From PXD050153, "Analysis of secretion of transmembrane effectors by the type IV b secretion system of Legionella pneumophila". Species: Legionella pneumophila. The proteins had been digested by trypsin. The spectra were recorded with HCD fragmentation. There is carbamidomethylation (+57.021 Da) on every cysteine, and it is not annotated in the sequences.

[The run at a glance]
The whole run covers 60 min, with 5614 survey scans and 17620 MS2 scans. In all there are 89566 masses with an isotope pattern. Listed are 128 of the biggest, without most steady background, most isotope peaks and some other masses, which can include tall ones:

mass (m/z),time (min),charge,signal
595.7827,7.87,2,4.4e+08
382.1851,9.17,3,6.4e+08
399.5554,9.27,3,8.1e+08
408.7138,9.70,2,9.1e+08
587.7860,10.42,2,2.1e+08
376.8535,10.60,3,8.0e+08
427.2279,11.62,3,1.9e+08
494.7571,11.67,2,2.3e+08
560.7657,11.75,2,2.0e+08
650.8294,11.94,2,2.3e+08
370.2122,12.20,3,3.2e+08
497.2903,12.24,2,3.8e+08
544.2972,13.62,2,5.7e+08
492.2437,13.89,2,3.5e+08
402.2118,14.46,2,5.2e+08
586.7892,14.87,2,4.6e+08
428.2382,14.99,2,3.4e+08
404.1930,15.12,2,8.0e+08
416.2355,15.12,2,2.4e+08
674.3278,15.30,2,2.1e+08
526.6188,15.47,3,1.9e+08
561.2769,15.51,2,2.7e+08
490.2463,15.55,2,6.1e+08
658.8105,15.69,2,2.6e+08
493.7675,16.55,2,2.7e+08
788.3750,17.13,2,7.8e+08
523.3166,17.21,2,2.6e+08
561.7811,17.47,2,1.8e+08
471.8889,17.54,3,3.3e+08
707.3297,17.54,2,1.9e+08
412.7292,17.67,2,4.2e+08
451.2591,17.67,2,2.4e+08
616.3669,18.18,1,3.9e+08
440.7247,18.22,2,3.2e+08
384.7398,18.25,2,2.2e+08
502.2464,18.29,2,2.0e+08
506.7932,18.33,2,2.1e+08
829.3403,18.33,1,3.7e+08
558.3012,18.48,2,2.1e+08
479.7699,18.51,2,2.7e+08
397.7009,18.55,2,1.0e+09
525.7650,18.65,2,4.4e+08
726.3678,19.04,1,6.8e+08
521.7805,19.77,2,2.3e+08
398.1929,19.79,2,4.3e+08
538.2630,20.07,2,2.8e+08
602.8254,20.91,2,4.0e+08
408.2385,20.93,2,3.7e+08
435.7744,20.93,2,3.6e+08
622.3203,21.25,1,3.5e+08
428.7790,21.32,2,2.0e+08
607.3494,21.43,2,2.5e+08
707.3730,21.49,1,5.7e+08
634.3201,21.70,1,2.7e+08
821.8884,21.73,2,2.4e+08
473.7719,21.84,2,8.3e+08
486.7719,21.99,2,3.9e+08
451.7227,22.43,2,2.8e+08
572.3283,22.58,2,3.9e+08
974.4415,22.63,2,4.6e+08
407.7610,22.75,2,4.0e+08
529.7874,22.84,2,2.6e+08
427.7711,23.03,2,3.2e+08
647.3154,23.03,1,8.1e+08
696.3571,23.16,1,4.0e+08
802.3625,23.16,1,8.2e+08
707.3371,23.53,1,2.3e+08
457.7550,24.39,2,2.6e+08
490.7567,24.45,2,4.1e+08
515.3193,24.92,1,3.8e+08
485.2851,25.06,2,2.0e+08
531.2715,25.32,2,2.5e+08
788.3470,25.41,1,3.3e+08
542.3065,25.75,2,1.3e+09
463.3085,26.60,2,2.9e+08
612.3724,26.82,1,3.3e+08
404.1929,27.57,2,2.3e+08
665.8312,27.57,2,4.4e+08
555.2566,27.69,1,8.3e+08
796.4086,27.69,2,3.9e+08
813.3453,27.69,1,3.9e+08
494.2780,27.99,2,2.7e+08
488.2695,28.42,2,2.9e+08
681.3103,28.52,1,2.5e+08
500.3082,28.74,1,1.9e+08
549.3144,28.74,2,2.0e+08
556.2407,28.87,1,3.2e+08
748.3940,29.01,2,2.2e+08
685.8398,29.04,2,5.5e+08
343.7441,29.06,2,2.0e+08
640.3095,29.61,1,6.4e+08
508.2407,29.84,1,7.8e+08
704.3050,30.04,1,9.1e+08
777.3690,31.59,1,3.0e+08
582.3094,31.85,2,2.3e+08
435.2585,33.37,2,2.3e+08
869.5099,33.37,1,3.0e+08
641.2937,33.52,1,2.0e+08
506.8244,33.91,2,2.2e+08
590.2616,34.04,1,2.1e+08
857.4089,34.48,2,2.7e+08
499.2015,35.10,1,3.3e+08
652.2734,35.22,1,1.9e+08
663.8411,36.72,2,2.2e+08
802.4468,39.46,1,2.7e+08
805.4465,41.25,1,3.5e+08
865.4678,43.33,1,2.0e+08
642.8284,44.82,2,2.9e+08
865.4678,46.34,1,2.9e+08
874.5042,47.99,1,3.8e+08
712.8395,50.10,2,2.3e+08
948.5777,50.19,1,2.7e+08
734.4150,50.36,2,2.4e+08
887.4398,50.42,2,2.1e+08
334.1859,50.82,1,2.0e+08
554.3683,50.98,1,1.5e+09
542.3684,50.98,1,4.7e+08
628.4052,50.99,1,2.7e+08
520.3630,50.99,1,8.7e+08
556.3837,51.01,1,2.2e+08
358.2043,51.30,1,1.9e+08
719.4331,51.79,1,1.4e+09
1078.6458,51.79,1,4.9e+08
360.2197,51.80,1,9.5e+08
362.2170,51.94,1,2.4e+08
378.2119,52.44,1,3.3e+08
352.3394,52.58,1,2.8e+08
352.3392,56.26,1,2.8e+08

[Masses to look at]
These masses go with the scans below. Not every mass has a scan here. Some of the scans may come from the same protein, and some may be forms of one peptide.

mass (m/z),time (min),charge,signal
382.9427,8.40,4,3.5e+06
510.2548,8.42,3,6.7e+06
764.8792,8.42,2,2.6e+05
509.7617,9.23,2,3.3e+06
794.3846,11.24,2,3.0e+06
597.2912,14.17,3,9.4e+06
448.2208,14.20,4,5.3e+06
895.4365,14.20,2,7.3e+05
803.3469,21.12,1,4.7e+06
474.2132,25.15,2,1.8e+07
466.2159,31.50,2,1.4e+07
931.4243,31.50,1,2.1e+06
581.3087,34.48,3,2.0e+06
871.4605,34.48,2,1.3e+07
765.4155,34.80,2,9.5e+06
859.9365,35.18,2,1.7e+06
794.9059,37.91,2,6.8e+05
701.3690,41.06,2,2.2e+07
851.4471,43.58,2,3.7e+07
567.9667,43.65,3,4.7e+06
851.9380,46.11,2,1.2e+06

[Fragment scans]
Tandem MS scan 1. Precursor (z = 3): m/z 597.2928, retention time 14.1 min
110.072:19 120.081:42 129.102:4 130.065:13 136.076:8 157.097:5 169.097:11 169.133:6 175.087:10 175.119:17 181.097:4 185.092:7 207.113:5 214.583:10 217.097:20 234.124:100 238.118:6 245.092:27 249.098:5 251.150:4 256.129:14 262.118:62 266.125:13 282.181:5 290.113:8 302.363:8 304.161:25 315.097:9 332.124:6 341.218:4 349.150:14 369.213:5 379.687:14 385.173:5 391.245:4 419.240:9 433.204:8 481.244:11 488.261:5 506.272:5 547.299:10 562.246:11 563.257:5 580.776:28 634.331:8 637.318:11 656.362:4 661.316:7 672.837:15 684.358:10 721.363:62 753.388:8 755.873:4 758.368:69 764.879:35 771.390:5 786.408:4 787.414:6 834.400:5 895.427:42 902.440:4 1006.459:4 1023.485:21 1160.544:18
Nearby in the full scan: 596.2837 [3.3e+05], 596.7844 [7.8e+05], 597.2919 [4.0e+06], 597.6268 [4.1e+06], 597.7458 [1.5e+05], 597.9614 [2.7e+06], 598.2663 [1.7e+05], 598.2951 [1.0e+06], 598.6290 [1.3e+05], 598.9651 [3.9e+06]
Ion assignments: 175.119 is y1+; 304.161 is y2+; 433.204 is y3+; 562.246 is y4+; 661.316 is y5+; 758.368 is y6+; 379.687 is y6++; 1023.485 is y8+; 1160.544 is y9+; 580.776 is y9++; 637.318 is y10++; 672.837 is y11++; 721.363 is y12++; 481.244 is y12+++; 764.879 is y13++; 262.118 is b2+; 349.150 is b3+; 1006.459 is y8-NH3+; 755.873 is y13-H2O++; 245.092 is b2-NH3+; 332.124 is b3-NH3+; 234.124 is a2+; 157.097 is int. SP-CO; 169.097 is int. PA; 185.092 is int. SP; 238.118 is int. SPA-H2O; 251.150 is int. IH; 256.129 is int. SPA; 266.125 is int. HQ; 282.181 is int. PAI; 369.213 is int. SPAI; 419.240 is int. PAIH; 547.299 is int. PAIHQ; 684.358 is int. PAIHQH; 110.072 is immonium H; 120.081 is immonium F
Candidate peptides: {"NFSPAIHQHPVEEER": "very high, 99%"}
Protein: Lysosomal dipeptide transporter MFSD1 (JBJ86_01990, A0AAN5SZP9)

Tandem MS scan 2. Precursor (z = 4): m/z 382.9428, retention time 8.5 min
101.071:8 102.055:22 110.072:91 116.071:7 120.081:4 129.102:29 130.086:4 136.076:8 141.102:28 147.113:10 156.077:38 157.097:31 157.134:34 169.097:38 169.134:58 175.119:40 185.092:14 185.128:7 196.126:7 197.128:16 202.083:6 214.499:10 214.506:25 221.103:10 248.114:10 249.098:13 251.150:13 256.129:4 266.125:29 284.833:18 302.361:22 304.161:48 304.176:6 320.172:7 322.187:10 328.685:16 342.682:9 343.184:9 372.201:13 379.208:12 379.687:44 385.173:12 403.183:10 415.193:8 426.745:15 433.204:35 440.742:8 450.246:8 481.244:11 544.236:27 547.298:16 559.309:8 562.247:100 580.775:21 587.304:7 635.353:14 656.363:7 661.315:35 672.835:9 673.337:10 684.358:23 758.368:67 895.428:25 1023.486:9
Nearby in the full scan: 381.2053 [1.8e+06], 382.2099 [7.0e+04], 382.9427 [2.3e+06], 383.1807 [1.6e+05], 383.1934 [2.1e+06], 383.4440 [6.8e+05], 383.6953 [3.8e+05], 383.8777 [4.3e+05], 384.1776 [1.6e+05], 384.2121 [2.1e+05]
Against scan 1, this peptide measures about 261.11 Da lighter. The peaks in common include that scan's y4+, y5+, y6+, y6++, y8+, y9++, y11++ and y12+++.
Ion assignments: 175.119 is y1+; 304.161 is y2+; 433.204 is y3+; 562.247 is y4+; 661.315 is y5+; 758.368 is y6+; 379.687 is y6++; 895.428 is y7+; 1023.486 is y8+; 580.775 is y9++; 672.835 is y11++; 481.244 is y12+++; 185.092 is b2+; 256.129 is b3+; 415.193 is y3-H2O+; 544.236 is y4-H2O+; 157.097 is a2+; 141.102 is int. PA-CO; 157.134 is int. AI-CO; 169.097 is int. PA; 169.134 is int. PV-CO; 185.128 is int. AI; 197.128 is int. PV; 251.150 is int. IH; 266.125 is int. HQ; 322.187 is int. AIH; 379.208 is int. IHQ; 403.183 is int. HQH; 450.246 is int. AIHQ; 547.298 is int. PAIHQ; 684.358 is int. PAIHQH; 101.071 is immonium Q; 102.055 is immonium E; 110.072 is immonium H; 673.337 is y11++ 13C
Candidate peptides: {"SPAIHQHPVEEER": "very high, 99%"}
Protein: Lysosomal dipeptide transporter MFSD1 (JBJ86_01990, A0AAN5SZP9)

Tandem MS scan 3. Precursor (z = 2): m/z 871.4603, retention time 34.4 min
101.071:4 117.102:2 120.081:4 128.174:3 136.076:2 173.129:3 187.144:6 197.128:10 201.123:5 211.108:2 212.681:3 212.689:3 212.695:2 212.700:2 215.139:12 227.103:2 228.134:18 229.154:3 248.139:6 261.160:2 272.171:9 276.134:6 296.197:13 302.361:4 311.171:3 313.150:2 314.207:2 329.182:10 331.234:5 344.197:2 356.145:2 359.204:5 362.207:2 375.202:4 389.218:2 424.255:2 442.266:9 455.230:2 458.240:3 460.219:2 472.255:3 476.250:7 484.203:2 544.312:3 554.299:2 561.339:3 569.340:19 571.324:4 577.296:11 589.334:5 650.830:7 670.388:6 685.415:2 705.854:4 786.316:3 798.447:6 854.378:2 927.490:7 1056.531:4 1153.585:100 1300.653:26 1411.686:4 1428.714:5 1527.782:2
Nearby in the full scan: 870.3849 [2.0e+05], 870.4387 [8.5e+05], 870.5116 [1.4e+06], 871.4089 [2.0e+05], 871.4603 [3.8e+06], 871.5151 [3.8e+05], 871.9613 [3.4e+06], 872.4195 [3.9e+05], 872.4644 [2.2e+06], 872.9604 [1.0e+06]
Ion assignments: 272.171 is y2+; 359.204 is y3+; 569.340 is y5+; 670.388 is y6+; 798.447 is y7+; 927.490 is y8+; 1056.531 is y9+; 1153.585 is y10+; 577.296 is y10++; 1300.653 is y11+; 650.830 is y11++; 1428.714 is y12+; 1527.782 is y13+; 215.139 is b2+; 314.207 is b3+; 442.266 is b4+; 589.334 is b5+; 1411.686 is y12-NH3+; 705.854 is y12-H2O++; 197.128 is b2-H2O+; 296.197 is b3-H2O+; 424.255 is b4-H2O+; 571.324 is b5-H2O+; 187.144 is a2+; 561.339 is a5+; 173.129 is int. TV-CO; 201.123 is int. TV; 227.103 is int. PE; 228.134 is int. VQ; 248.139 is int. QF-CO; 276.134 is int. QF; 311.171 is int. TVQ-H2O; 329.182 is int. TVQ; 356.145 is int. PEE; 375.202 is int. VQF; 472.255 is int. VQFP; 476.250 is int. TVQF; 484.203 is int. PEEQ; 101.071 is immonium Q; 120.081 is immonium F
Candidate peptides: {"ITVQFPEEQTPLSPR": "very high, 99%"}
Protein: NADH-quinone oxidoreductase subunit I (nuoI, Q5ZRU6)

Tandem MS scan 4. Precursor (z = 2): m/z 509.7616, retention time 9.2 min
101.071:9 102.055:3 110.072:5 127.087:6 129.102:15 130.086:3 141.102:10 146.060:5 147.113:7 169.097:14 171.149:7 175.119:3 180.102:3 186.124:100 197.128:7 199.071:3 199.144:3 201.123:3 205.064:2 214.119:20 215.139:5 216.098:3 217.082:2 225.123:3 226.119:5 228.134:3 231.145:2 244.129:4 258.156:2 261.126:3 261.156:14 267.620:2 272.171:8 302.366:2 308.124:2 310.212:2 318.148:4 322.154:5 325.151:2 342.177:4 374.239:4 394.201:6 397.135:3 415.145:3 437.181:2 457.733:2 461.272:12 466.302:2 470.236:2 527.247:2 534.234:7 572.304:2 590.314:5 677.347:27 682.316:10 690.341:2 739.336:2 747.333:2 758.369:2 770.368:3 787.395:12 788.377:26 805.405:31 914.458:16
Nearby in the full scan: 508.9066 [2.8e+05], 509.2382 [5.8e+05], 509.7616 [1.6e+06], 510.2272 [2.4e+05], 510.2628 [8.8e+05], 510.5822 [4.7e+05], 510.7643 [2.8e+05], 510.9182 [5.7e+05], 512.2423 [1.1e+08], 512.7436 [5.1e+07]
Ion assignments: 147.113 is y1+; 261.156 is y2+; 374.239 is y3+; 461.272 is y4+; 590.314 is y5+; 677.347 is y6+; 805.405 is y7+; 214.119 is b2+; 342.177 is b3+; 758.369 is b7+; 129.102 is y1-H2O+; 130.086 is y1-NH3+; 244.129 is y2-NH3+; 572.304 is y5-H2O+; 787.395 is y7-H2O+; 788.377 is y7-NH3+; 394.201 is y7-H2O++; 325.151 is b3-NH3+; 186.124 is a2+; 199.071 is int. SE-H2O; 201.123 is int. SL; 216.098 is int. QS; 217.082 is int. SE; 228.134 is int. VQ; 101.071 is immonium Q; 102.055 is immonium E
Candidate peptides: {"NVQSESLNK": "very high, 99%"}
Protein: Lysosomal dipeptide transporter MFSD1 (JBJ86_01990, A0AAN5SZP9)

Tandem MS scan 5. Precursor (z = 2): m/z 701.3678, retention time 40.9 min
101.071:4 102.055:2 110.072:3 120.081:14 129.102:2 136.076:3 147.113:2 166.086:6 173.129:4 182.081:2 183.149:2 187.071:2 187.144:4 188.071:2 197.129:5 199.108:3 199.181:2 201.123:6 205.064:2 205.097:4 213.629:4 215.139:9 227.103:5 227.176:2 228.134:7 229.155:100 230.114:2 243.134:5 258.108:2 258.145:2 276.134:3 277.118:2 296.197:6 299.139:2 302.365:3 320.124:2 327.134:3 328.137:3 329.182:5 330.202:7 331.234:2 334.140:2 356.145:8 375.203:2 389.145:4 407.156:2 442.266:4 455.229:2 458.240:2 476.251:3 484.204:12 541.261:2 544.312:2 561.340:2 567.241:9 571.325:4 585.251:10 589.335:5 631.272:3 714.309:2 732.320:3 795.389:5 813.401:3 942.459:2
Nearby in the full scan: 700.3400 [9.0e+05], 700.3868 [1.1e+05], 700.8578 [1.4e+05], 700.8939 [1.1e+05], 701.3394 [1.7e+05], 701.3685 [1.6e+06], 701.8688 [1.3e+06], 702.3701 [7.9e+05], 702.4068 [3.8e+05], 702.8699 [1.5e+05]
Against scan 3, this peptide measures about 340.18 Da lighter. The peaks in common include scan 3's b2+, b4+ and b5+. Shifted by that mass: that scan's y5+ to 229.155 (y2+ here), y6+ to 330.202 (y3+ here), y10+ to 813.401 (y7+ here).
Ion assignments: 229.155 is y2+; 330.202 is y3+; 813.401 is y7+; 215.139 is b2+; 442.266 is b4+; 589.335 is b5+; 795.389 is y7-H2O+; 942.459 is y8-H2O+; 197.129 is b2-H2O+; 296.197 is b3-H2O+; 571.325 is b5-H2O+; 187.144 is a2+; 561.340 is a5+; 173.129 is int. TV-CO; 199.108 is int. TP; 201.123 is int. TV; 227.103 is int. PE; 228.134 is int. VQ; 230.114 is int. QT; 258.108 is int. EQ; 276.134 is int. QF; 329.182 is int. TVQ; 356.145 is int. PEE; 375.203 is int. VQF; 476.251 is int. TVQF; 484.204 is int. PEEQ; 585.251 is int. PEEQT; 101.071 is immonium Q; 102.055 is immonium E; 120.081 is immonium F
Candidate peptides: {"ITVQFPEEQTPL": "moderate, 80%"}
Protein: NADH-quinone oxidoreductase subunit I (nuoI, Q5ZRU6), if the peptide is right

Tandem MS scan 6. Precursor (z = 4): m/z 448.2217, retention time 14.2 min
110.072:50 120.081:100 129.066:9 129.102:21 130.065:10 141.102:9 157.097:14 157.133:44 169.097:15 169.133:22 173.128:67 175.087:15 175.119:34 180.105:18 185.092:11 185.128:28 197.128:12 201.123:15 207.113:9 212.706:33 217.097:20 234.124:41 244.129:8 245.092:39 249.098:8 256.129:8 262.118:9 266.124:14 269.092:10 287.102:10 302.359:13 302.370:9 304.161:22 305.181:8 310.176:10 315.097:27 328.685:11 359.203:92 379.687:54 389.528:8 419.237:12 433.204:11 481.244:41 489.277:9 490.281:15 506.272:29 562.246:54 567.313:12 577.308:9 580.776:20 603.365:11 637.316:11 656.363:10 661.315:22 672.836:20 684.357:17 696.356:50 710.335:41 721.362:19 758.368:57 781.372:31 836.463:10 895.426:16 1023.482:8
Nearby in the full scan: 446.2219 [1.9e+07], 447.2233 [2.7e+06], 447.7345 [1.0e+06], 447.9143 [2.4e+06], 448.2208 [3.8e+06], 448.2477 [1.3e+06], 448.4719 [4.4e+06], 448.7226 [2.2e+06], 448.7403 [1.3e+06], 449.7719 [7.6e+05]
The same neutral mass as scan 1, at another charge and at about the same time. Shared peaks include scan 1's y6+, y6++, y8+, y9++, y10++, y11++, y12++ and y12+++.
Ion assignments: 175.119 is y1+; 304.161 is y2+; 433.204 is y3+; 562.246 is y4+; 661.315 is y5+; 758.368 is y6+; 379.687 is y6++; 1023.482 is y8+; 580.776 is y9++; 637.316 is y10++; 672.836 is y11++; 721.362 is y12++; 481.244 is y12+++; 262.118 is b2+; 245.092 is b2-NH3+; 234.124 is a2+; 141.102 is int. PA-CO; 157.097 is int. SP-CO; 157.133 is int. AI-CO; 169.097 is int. PA; 169.133 is int. PV-CO; 185.092 is int. SP; 185.128 is int. AI; 197.128 is int. PV; 256.129 is int. SPA; 266.124 is int. HQ; 419.237 is int. PAIH; 684.357 is int. PAIHQH; 110.072 is immonium H; 120.081 is immonium F
Candidate peptides: {"NFSPAIHQHPVEEER": "very high, 99%"}
Protein: Lysosomal dipeptide transporter MFSD1 (JBJ86_01990, A0AAN5SZP9)
Probably mixed in: IKHEIGSAFPSR (3+, m/z 447.91): 359.203 is y3+; 506.272 is y4+; 577.308 is y5+; 836.463 is b8+

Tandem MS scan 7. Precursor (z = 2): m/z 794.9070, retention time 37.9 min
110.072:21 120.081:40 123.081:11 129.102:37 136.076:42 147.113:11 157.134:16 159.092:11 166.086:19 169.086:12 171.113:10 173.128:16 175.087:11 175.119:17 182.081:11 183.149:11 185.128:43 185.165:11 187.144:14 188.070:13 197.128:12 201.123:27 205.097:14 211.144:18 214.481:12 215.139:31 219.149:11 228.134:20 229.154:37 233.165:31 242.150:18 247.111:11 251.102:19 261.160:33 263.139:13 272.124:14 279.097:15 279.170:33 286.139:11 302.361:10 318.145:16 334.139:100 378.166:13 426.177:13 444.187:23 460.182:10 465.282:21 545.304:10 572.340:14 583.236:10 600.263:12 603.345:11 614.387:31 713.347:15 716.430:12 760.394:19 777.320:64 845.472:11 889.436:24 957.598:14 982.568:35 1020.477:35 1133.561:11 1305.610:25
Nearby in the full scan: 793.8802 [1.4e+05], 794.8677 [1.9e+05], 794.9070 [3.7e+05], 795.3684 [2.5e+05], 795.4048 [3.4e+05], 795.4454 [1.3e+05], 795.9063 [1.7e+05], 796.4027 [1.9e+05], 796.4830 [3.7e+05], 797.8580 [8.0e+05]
Ion assignments: 175.119 is y1+; 545.304 is y5+; 760.394 is y7+; 889.436 is y8+; 1020.477 is y9+; 1133.561 is y10+; 1305.610 is y12+; 185.128 is b2+; 157.134 is a2+
Candidate peptides: {"LAVGDLMESQLAADR": "very high, 99%"}
Protein: NADH-quinone oxidoreductase subunit I (nuoI, Q5ZRU6)

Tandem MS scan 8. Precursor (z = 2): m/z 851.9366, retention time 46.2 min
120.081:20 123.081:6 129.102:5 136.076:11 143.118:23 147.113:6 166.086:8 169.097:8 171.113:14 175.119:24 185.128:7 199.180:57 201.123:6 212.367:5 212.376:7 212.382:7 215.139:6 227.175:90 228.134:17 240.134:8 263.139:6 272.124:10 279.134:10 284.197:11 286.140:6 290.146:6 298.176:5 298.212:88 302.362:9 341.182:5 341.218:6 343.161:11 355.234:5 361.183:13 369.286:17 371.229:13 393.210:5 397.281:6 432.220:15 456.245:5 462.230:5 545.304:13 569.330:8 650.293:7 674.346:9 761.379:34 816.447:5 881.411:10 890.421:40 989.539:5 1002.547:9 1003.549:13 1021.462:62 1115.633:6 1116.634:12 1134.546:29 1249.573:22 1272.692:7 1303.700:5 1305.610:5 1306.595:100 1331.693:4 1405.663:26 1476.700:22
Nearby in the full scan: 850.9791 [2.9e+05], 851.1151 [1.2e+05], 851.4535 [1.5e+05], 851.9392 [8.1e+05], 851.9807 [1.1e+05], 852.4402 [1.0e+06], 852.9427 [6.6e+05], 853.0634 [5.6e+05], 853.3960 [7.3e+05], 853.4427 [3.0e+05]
Compared with scan 7, the neutral mass is about 114.06 Da heavier. Shared peaks include that scan's y1+ and y5+. Moved by the same mass: that scan's y9+ to 1134.546 (y10+ here).
Ion assignments: 175.119 is y1+; 290.146 is y2+; 361.183 is y3+; 432.220 is y4+; 545.304 is y5+; 674.346 is y6+; 761.379 is y7+; 890.421 is y8+; 1021.462 is y9+; 1134.546 is y10+; 1249.573 is y11+; 1306.595 is y12+; 1405.663 is y13+; 1476.700 is y14+; 227.175 is b2+; 298.212 is b3+; 397.281 is b4+; 569.330 is b6+; 199.180 is a2+; 369.286 is a4+; 143.118 is int. AV-CO; 171.113 is int. AV; 185.128 is int. LA; 228.134 is int. AVG; 272.124 is int. VGD; 284.197 is int. LAV; 286.140 is int. GDL; 341.218 is int. LAVG; 343.161 is int. AVGD
Candidate peptides: {"LLAVGDLMESQ[Deamidated]LAADR": "very high, 99%"}
Protein: NADH-quinone oxidoreductase subunit I (nuoI, Q5ZRU6)

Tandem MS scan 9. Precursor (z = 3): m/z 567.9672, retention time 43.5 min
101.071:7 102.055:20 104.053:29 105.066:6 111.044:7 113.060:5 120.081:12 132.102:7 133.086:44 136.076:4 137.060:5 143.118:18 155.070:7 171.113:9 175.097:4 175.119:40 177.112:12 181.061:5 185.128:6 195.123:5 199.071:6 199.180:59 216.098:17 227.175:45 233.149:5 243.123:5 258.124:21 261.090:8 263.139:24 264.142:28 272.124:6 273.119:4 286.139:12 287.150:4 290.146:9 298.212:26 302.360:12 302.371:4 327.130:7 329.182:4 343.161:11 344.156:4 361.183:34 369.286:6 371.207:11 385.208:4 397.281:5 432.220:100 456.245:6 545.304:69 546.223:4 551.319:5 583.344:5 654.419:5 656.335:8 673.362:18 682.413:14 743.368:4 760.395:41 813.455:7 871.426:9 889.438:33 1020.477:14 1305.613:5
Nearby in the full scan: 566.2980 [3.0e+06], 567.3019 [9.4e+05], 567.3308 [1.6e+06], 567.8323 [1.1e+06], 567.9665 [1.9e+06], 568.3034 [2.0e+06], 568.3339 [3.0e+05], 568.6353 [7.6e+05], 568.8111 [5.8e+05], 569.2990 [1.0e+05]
Relative to scan 8, the neutral mass is about 0.98 Da lighter. The peaks in common include that scan's b2+, b3+, b4+, y1+, y2+, y3+, y4+ and y5+. Moved by the same mass: scan 8's y6+ to 673.362, y7+ to 760.395, y8+ to 889.438, y9+ to 1020.477, y12+ to 1305.613.
Ion assignments: 175.119 is y1+; 290.146 is y2+; 361.183 is y3+; 432.220 is y4+; 545.304 is y5+; 673.362 is y6+; 760.395 is y7+; 889.438 is y8+; 1020.477 is y9+; 1305.613 is y12+; 227.175 is b2+; 298.212 is b3+; 397.281 is b4+; 682.413 is b7+; 813.455 is b8+; 273.119 is y2-NH3+; 344.156 is y3-NH3+; 656.335 is y6-NH3+; 743.368 is y7-NH3+; 871.426 is y8-H2O+; 551.319 is b6-H2O+; 199.180 is a2+; 369.286 is a4+; 654.419 is a7+; 143.118 is int. AV-CO; 171.113 is int. AV; 185.128 is int. LA; 216.098 is int. SQ; 261.090 is int. ME; 272.124 is int. VGD; 286.139 is int. GDL; 329.182 is int. SQL; 343.161 is int. AVGD; 385.208 is int. VGDL; 101.071 is immonium Q; 102.055 is immonium E; 104.053 is immonium M
Candidate peptides: {"LLAVGDLMESQLAADR": "very high, 99%"}
Protein: NADH-quinone oxidoreductase subunit I (nuoI, Q5ZRU6)

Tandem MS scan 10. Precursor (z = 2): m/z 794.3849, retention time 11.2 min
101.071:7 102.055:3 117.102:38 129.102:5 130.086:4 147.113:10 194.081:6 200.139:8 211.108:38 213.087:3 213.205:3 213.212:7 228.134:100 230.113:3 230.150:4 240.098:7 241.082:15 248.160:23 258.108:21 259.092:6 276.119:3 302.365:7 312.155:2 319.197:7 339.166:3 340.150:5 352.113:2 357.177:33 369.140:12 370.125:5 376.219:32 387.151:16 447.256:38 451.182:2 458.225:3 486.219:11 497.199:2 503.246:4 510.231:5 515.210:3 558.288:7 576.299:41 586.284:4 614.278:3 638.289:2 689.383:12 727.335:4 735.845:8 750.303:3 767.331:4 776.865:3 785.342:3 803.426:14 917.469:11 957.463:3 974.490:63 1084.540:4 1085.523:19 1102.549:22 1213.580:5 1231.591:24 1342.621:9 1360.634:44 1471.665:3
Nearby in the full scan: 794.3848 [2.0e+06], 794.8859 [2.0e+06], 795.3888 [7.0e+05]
Ion assignments: 147.113 is y1+; 248.160 is y2+; 319.197 is y3+; 376.219 is y4+; 447.256 is y5+; 576.299 is y6+; 689.383 is y7+; 803.426 is y8+; 917.469 is y9+; 974.490 is y10+; 1102.549 is y11+; 1231.591 is y12+; 1360.634 is y13+; 228.134 is b2+; 357.177 is b3+; 486.219 is b4+; 614.278 is b5+; 785.342 is b7+; 129.102 is y1-H2O+; 130.086 is y1-NH3+; 230.150 is y2-H2O+; 558.288 is y6-H2O+; 957.463 is y10-NH3+; 1084.540 is y11-H2O+; 1085.523 is y11-NH3+; 1213.580 is y12-H2O+; 1342.621 is y13-H2O+; 1471.665 is y14-NH3+; 735.845 is y14-H2O++; 211.108 is b2-NH3+; 339.166 is b3-H2O+; 340.150 is b3-NH3+; 767.331 is b7-H2O+; 200.139 is a2+; 458.225 is a4+; 586.284 is a5+; 230.113 is int. GAT; 240.098 is int. QE-H2O; 241.082 is int. EE-H2O; 258.108 is int. QE; 259.092 is int. EE; 369.140 is int. QEE-H2O; 387.151 is int. QEE; 515.210 is int. QEEQ; 101.071 is immonium Q; 102.055 is immonium E
Candidate peptides: {"VQEEQGNNIEAGATK": "very high, 99%"}
Protein: Cytochrome c5 family protein (JBJ86_01150, A0AAN5PNP2)

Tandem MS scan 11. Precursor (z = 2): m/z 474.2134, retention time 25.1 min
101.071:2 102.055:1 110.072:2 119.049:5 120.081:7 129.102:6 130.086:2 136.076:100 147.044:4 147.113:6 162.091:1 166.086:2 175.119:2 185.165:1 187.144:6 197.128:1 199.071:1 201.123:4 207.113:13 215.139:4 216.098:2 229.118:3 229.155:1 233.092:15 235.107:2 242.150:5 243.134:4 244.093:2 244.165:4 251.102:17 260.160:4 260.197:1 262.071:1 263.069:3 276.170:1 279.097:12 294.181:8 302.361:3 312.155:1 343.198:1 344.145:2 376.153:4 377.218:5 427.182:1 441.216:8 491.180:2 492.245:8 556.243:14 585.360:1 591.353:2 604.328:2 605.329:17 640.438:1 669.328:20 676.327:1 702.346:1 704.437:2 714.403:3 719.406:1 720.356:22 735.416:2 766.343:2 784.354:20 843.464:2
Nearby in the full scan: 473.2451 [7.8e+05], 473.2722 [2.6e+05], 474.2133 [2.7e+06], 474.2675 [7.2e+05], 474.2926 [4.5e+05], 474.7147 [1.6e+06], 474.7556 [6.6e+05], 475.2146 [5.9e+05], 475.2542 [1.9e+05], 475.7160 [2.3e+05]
Ion assignments: 147.113 is y1+; 294.181 is y2+; 441.216 is y3+; 556.243 is y4+; 669.328 is y5+; 784.354 is y6+; 279.097 is b2+; 129.102 is y1-H2O+; 130.086 is y1-NH3+; 276.170 is y2-H2O+; 377.218 is y3-CH4SO+; 492.245 is y4-CH4SO+; 605.329 is y5-CH4SO+; 720.356 is y6-CH4SO+; 766.343 is y6-H2O+; 251.102 is a2+; 201.123 is int. DI-CO; 229.118 is int. DI; 263.069 is int. DM[Oxidation]; 344.145 is int. DID; 376.153 is int. IDM[Oxidation]; 491.180 is int. DIDM[Oxidation]; 120.081 is immonium F; 136.076 is immonium Y
Candidate peptides: {"YDIDM[Oxidation]FK": "very high, 99%"}
Protein: NADH-quinone oxidoreductase subunit I (nuoI, Q5ZRU6)

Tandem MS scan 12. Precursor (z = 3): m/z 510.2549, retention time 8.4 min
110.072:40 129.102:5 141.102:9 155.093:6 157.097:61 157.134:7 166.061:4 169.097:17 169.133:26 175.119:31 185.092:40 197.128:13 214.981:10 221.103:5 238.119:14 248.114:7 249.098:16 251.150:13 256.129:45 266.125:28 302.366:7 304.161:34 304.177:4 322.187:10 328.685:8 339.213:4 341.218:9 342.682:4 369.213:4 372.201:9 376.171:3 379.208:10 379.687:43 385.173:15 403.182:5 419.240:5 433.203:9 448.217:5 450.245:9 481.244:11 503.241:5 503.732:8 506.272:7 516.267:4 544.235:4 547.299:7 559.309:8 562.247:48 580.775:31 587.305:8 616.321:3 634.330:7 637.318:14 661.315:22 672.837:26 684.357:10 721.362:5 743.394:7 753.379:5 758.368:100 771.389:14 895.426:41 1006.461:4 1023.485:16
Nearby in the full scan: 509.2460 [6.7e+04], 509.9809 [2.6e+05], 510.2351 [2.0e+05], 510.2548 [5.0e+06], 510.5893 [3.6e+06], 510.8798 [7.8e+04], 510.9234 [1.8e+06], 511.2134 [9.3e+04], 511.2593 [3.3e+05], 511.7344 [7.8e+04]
The same neutral mass as scan 2, in a different charge state and at about the same time. The peaks in common include that scan's y5+, y6+, y6++, y7+, y8+, y9++, y11++ and y12+++.
Ion assignments: 175.119 is y1+; 304.161 is y2+; 433.203 is y3+; 562.247 is y4+; 661.315 is y5+; 758.368 is y6+; 379.687 is y6++; 895.426 is y7+; 448.217 is y7++; 1023.485 is y8+; 580.775 is y9++; 637.318 is y10++; 672.837 is y11++; 721.362 is y12++; 481.244 is y12+++; 185.092 is b2+; 256.129 is b3+; 369.213 is b4+; 506.272 is b5+; 634.330 is b6+; 771.389 is b7+; 544.235 is y4-H2O+; 1006.461 is y8-NH3+; 503.241 is y8-H2O++; 503.732 is y8-NH3++; 238.119 is b3-H2O+; 616.321 is b6-H2O+; 753.379 is b7-H2O+; 157.097 is a2+; 341.218 is a4+; 743.394 is a7+; 141.102 is int. PA-CO; 169.097 is int. PA; 169.133 is int. PV-CO; 197.128 is int. PV; 251.150 is int. IH; 266.125 is int. HQ; 322.187 is int. AIH; 379.208 is int. IHQ; 403.182 is int. HQH; 419.240 is int. PAIH; 450.245 is int. AIHQ; 516.267 is int. IHQH; 547.299 is int. PAIHQ; 684.357 is int. PAIHQH; 110.072 is immonium H
Candidate peptides: {"SPAIHQHPVEEER": "very high, 99%"}
Protein: Lysosomal dipeptide transporter MFSD1 (JBJ86_01990, A0AAN5SZP9)

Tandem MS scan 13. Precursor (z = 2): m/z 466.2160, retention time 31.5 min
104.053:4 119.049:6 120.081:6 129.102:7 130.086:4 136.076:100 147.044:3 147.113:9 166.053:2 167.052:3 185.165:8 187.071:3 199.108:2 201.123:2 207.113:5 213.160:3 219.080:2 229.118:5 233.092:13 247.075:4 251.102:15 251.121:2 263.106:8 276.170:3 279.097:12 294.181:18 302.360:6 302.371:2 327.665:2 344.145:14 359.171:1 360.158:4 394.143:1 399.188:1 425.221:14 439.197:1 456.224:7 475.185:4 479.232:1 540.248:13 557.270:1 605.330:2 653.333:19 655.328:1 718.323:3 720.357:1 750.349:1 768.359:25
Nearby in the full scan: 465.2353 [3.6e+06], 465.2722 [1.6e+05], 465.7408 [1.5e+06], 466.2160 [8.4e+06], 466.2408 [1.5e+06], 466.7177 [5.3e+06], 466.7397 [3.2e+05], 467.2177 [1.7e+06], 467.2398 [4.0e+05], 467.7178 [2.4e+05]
Compared with scan 11, this peptide measures about 15.99 Da lighter. Shared peaks include scan 11's b2+, y1+ and y2+. Moved by the same mass: that scan's y3+ to 425.221, y4+ to 540.248, y5+ to 653.333, y6+ to 768.359.
Ion assignments: 147.113 is y1+; 294.181 is y2+; 425.221 is y3+; 540.248 is y4+; 653.333 is y5+; 768.359 is y6+; 279.097 is b2+; 129.102 is y1-H2O+; 130.086 is y1-NH3+; 276.170 is y2-H2O+; 750.349 is y6-H2O+; 251.102 is a2+; 201.123 is int. DI-CO; 219.080 is int. DM-CO; 229.118 is int. DI; 247.075 is int. DM; 344.145 is int. DID; 360.158 is int. IDM; 394.143 is int. DMF; 475.185 is int. DIDM; 104.053 is immonium M; 120.081 is immonium F; 136.076 is immonium Y
Candidate peptides: {"YDIDMFK": "very high, 99%"}
Protein: NADH-quinone oxidoreductase subunit I (nuoI, Q5ZRU6)

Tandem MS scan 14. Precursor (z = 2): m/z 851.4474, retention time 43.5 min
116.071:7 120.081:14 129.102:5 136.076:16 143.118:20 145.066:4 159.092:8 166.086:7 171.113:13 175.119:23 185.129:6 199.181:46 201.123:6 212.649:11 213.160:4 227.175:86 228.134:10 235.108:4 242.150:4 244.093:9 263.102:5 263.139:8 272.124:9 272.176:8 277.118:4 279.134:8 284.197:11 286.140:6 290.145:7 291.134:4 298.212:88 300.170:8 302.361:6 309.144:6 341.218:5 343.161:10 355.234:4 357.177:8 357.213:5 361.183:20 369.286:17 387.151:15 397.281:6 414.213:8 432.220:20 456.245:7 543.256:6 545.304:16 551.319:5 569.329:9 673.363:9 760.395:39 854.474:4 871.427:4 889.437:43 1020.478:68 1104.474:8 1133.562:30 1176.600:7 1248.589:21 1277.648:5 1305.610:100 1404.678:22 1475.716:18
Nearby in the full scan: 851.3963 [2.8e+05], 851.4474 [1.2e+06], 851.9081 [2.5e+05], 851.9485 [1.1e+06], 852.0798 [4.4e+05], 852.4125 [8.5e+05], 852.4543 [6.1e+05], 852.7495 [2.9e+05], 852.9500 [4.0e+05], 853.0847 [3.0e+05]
Same neutral mass as scan 9, in a different charge state and at about the same time. Shared peaks include scan 9's y3+, y4+, y5+, y6+, y7+, y8+, y9+ and y12+.
Ion assignments: 175.119 is y1+; 290.145 is y2+; 361.183 is y3+; 432.220 is y4+; 545.304 is y5+; 673.363 is y6+; 760.395 is y7+; 889.437 is y8+; 1020.478 is y9+; 1133.562 is y10+; 1248.589 is y11+; 1305.610 is y12+; 1404.678 is y13+; 1475.716 is y14+; 227.175 is b2+; 298.212 is b3+; 397.281 is b4+; 569.329 is b6+; 414.213 is y4-H2O+; 871.427 is y8-H2O+; 551.319 is b6-H2O+; 199.181 is a2+; 369.286 is a4+; 143.118 is int. AV-CO; 171.113 is int. AV; 185.129 is int. LA; 228.134 is int. AVG; 242.150 is int. QL; 272.124 is int. VGD; 284.197 is int. LAV; 286.140 is int. GDL; 341.218 is int. LAVG; 343.161 is int. AVGD
Candidate peptides: {"LLAVGDLMESQLAADR": "very high, 99%"}
Protein: NADH-quinone oxidoreductase subunit I (nuoI, Q5ZRU6)

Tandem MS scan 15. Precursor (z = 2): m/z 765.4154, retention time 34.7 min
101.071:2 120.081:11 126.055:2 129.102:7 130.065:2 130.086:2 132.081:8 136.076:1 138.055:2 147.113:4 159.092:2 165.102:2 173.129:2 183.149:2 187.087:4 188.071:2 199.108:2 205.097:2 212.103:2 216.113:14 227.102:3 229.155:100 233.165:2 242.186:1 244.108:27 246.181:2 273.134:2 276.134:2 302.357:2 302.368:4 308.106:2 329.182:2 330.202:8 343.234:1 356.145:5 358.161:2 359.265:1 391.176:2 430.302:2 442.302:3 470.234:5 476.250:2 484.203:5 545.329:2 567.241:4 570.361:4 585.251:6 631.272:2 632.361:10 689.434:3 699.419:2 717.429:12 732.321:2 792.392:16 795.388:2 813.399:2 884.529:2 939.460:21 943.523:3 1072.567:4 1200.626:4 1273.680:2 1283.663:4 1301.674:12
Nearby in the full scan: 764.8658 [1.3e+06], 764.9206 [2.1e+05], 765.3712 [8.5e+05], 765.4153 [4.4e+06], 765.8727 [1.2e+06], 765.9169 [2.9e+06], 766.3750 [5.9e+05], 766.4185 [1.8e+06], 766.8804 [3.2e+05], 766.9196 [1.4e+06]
Ion assignments: 229.155 is y2+; 330.202 is y3+; 813.399 is y7+; 242.186 is b2+; 343.234 is b3+; 442.302 is b4+; 570.361 is b5+; 717.429 is b6+; 943.523 is b8+; 1072.567 is b9+; 1200.626 is b10+; 1301.674 is b11+; 795.388 is y7-H2O+; 699.419 is b6-H2O+; 1283.663 is b11-H2O+; 689.434 is a6+; 1273.680 is a11+; 199.108 is int. TP; 227.102 is int. PE; 276.134 is int. QF; 329.182 is int. TVQ; 356.145 is int. PEE; 476.250 is int. TVQF; 484.203 is int. PEEQ; 585.251 is int. PEEQT; 101.071 is immonium Q; 120.081 is immonium F
Candidate peptides: {"KITVQFPEEQTPL": "very high, 99%"}
Protein: NADH-quinone oxidoreductase subunit I (nuoI, Q5ZRU6)

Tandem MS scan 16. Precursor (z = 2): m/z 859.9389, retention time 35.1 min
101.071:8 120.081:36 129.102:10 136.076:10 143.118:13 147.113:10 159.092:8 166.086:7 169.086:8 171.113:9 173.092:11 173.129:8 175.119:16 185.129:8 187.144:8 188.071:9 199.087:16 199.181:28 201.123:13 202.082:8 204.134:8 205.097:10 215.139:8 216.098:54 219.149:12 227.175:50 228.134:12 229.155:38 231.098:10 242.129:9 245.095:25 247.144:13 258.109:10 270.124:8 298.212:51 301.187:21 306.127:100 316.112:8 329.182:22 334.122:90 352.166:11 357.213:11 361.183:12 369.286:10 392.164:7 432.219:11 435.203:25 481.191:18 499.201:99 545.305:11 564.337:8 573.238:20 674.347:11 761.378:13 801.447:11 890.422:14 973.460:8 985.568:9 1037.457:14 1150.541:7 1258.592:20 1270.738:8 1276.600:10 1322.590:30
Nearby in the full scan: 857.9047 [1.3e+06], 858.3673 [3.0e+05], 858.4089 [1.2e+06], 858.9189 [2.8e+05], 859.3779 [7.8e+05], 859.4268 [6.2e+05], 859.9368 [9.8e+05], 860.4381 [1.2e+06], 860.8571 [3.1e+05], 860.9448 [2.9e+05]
Relative to scan 8, this peptide measures about 16.00 Da heavier. The peaks in common include that scan's b3+, y1+, y3+, y4+, y5+, y6+, y7+ and y8+. Moved by the same mass: that scan's y9+ to 1037.457, y10+ to 1150.541, y12+ to 1322.590.
Ion assignments: 175.119 is y1+; 361.183 is y3+; 432.219 is y4+; 545.305 is y5+; 674.347 is y6+; 761.378 is y7+; 890.422 is y8+; 1037.457 is y9+; 1150.541 is y10+; 1322.590 is y12+; 227.175 is b2+; 298.212 is b3+; 973.460 is y9-CH4SO+; 1258.592 is y12-CH4SO+; 199.181 is a2+; 228.134 is int. AVG; 258.109 is int. AAD
Candidate peptides: {"LLAVGDLM[Oxidation]ESQ[Deamidated]LAADR": "very high, 99%"}
Protein: NADH-quinone oxidoreductase subunit I (nuoI, Q5ZRU6)

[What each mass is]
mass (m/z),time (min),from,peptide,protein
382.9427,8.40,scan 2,SPAIHQHPVEEER,Lysosomal dipeptide transporter MFSD1 (A0AAN5SZP9)
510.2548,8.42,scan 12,SPAIHQHPVEEER,Lysosomal dipeptide transporter MFSD1 (A0AAN5SZP9)
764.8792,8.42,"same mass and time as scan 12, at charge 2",SPAIHQHPVEEER,Lysosomal dipeptide transporter MFSD1 (A0AAN5SZP9)
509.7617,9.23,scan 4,NVQSESLNK,Lysosomal dipeptide transporter MFSD1 (A0AAN5SZP9)
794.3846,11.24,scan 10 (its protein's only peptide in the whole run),VQEEQGNNIEAGATK,Cytochrome c5 family protein (A0AAN5PNP2) (rests on one peptide)
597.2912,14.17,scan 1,NFSPAIHQHPVEEER,Lysosomal dipeptide transporter MFSD1 (A0AAN5SZP9)
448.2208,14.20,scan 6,NFSPAIHQHPVEEER,Lysosomal dipeptide transporter MFSD1 (A0AAN5SZP9)
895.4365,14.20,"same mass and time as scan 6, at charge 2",NFSPAIHQHPVEEER,Lysosomal dipeptide transporter MFSD1 (A0AAN5SZP9)
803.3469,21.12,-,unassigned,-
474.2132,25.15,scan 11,YDIDM[Oxidation]FK,nuoI
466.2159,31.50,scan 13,YDIDMFK,nuoI
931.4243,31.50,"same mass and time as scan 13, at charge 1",YDIDMFK,nuoI
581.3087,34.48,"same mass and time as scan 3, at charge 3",ITVQFPEEQTPLSPR,nuoI
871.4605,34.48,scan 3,ITVQFPEEQTPLSPR,nuoI
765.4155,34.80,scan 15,KITVQFPEEQTPL,nuoI
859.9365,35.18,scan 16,LLAVGDLM[Oxidation]ESQ[Deamidated]LAADR,nuoI
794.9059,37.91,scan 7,LAVGDLMESQLAADR,nuoI
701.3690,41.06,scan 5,ITVQFPEEQTPL (uncertain),"nuoI, if the peptide is right"
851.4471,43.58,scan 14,LLAVGDLMESQLAADR,nuoI
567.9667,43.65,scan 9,LLAVGDLMESQLAADR,nuoI
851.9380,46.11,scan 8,LLAVGDLMESQ[Deamidated]LAADR,nuoI

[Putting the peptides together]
- Scans 1, 2, 4, 6 and 12: 3 peptides of Lysosomal dipeptide transporter MFSD1 (JBJ86_01990, A0AAN5SZP9). These scans cover residues 5-13 and 204-218 of its 432 residues.
- Scans 3, 7, 8, 9, 11, 13, 14, 15 and 16: 5 peptides of NADH-quinone oxidoreductase subunit I (nuoI, Q5ZRU6). These scans cover residues 35-50, 99-105 and 144-159 of its 166 residues. Scan 5 may belong here too.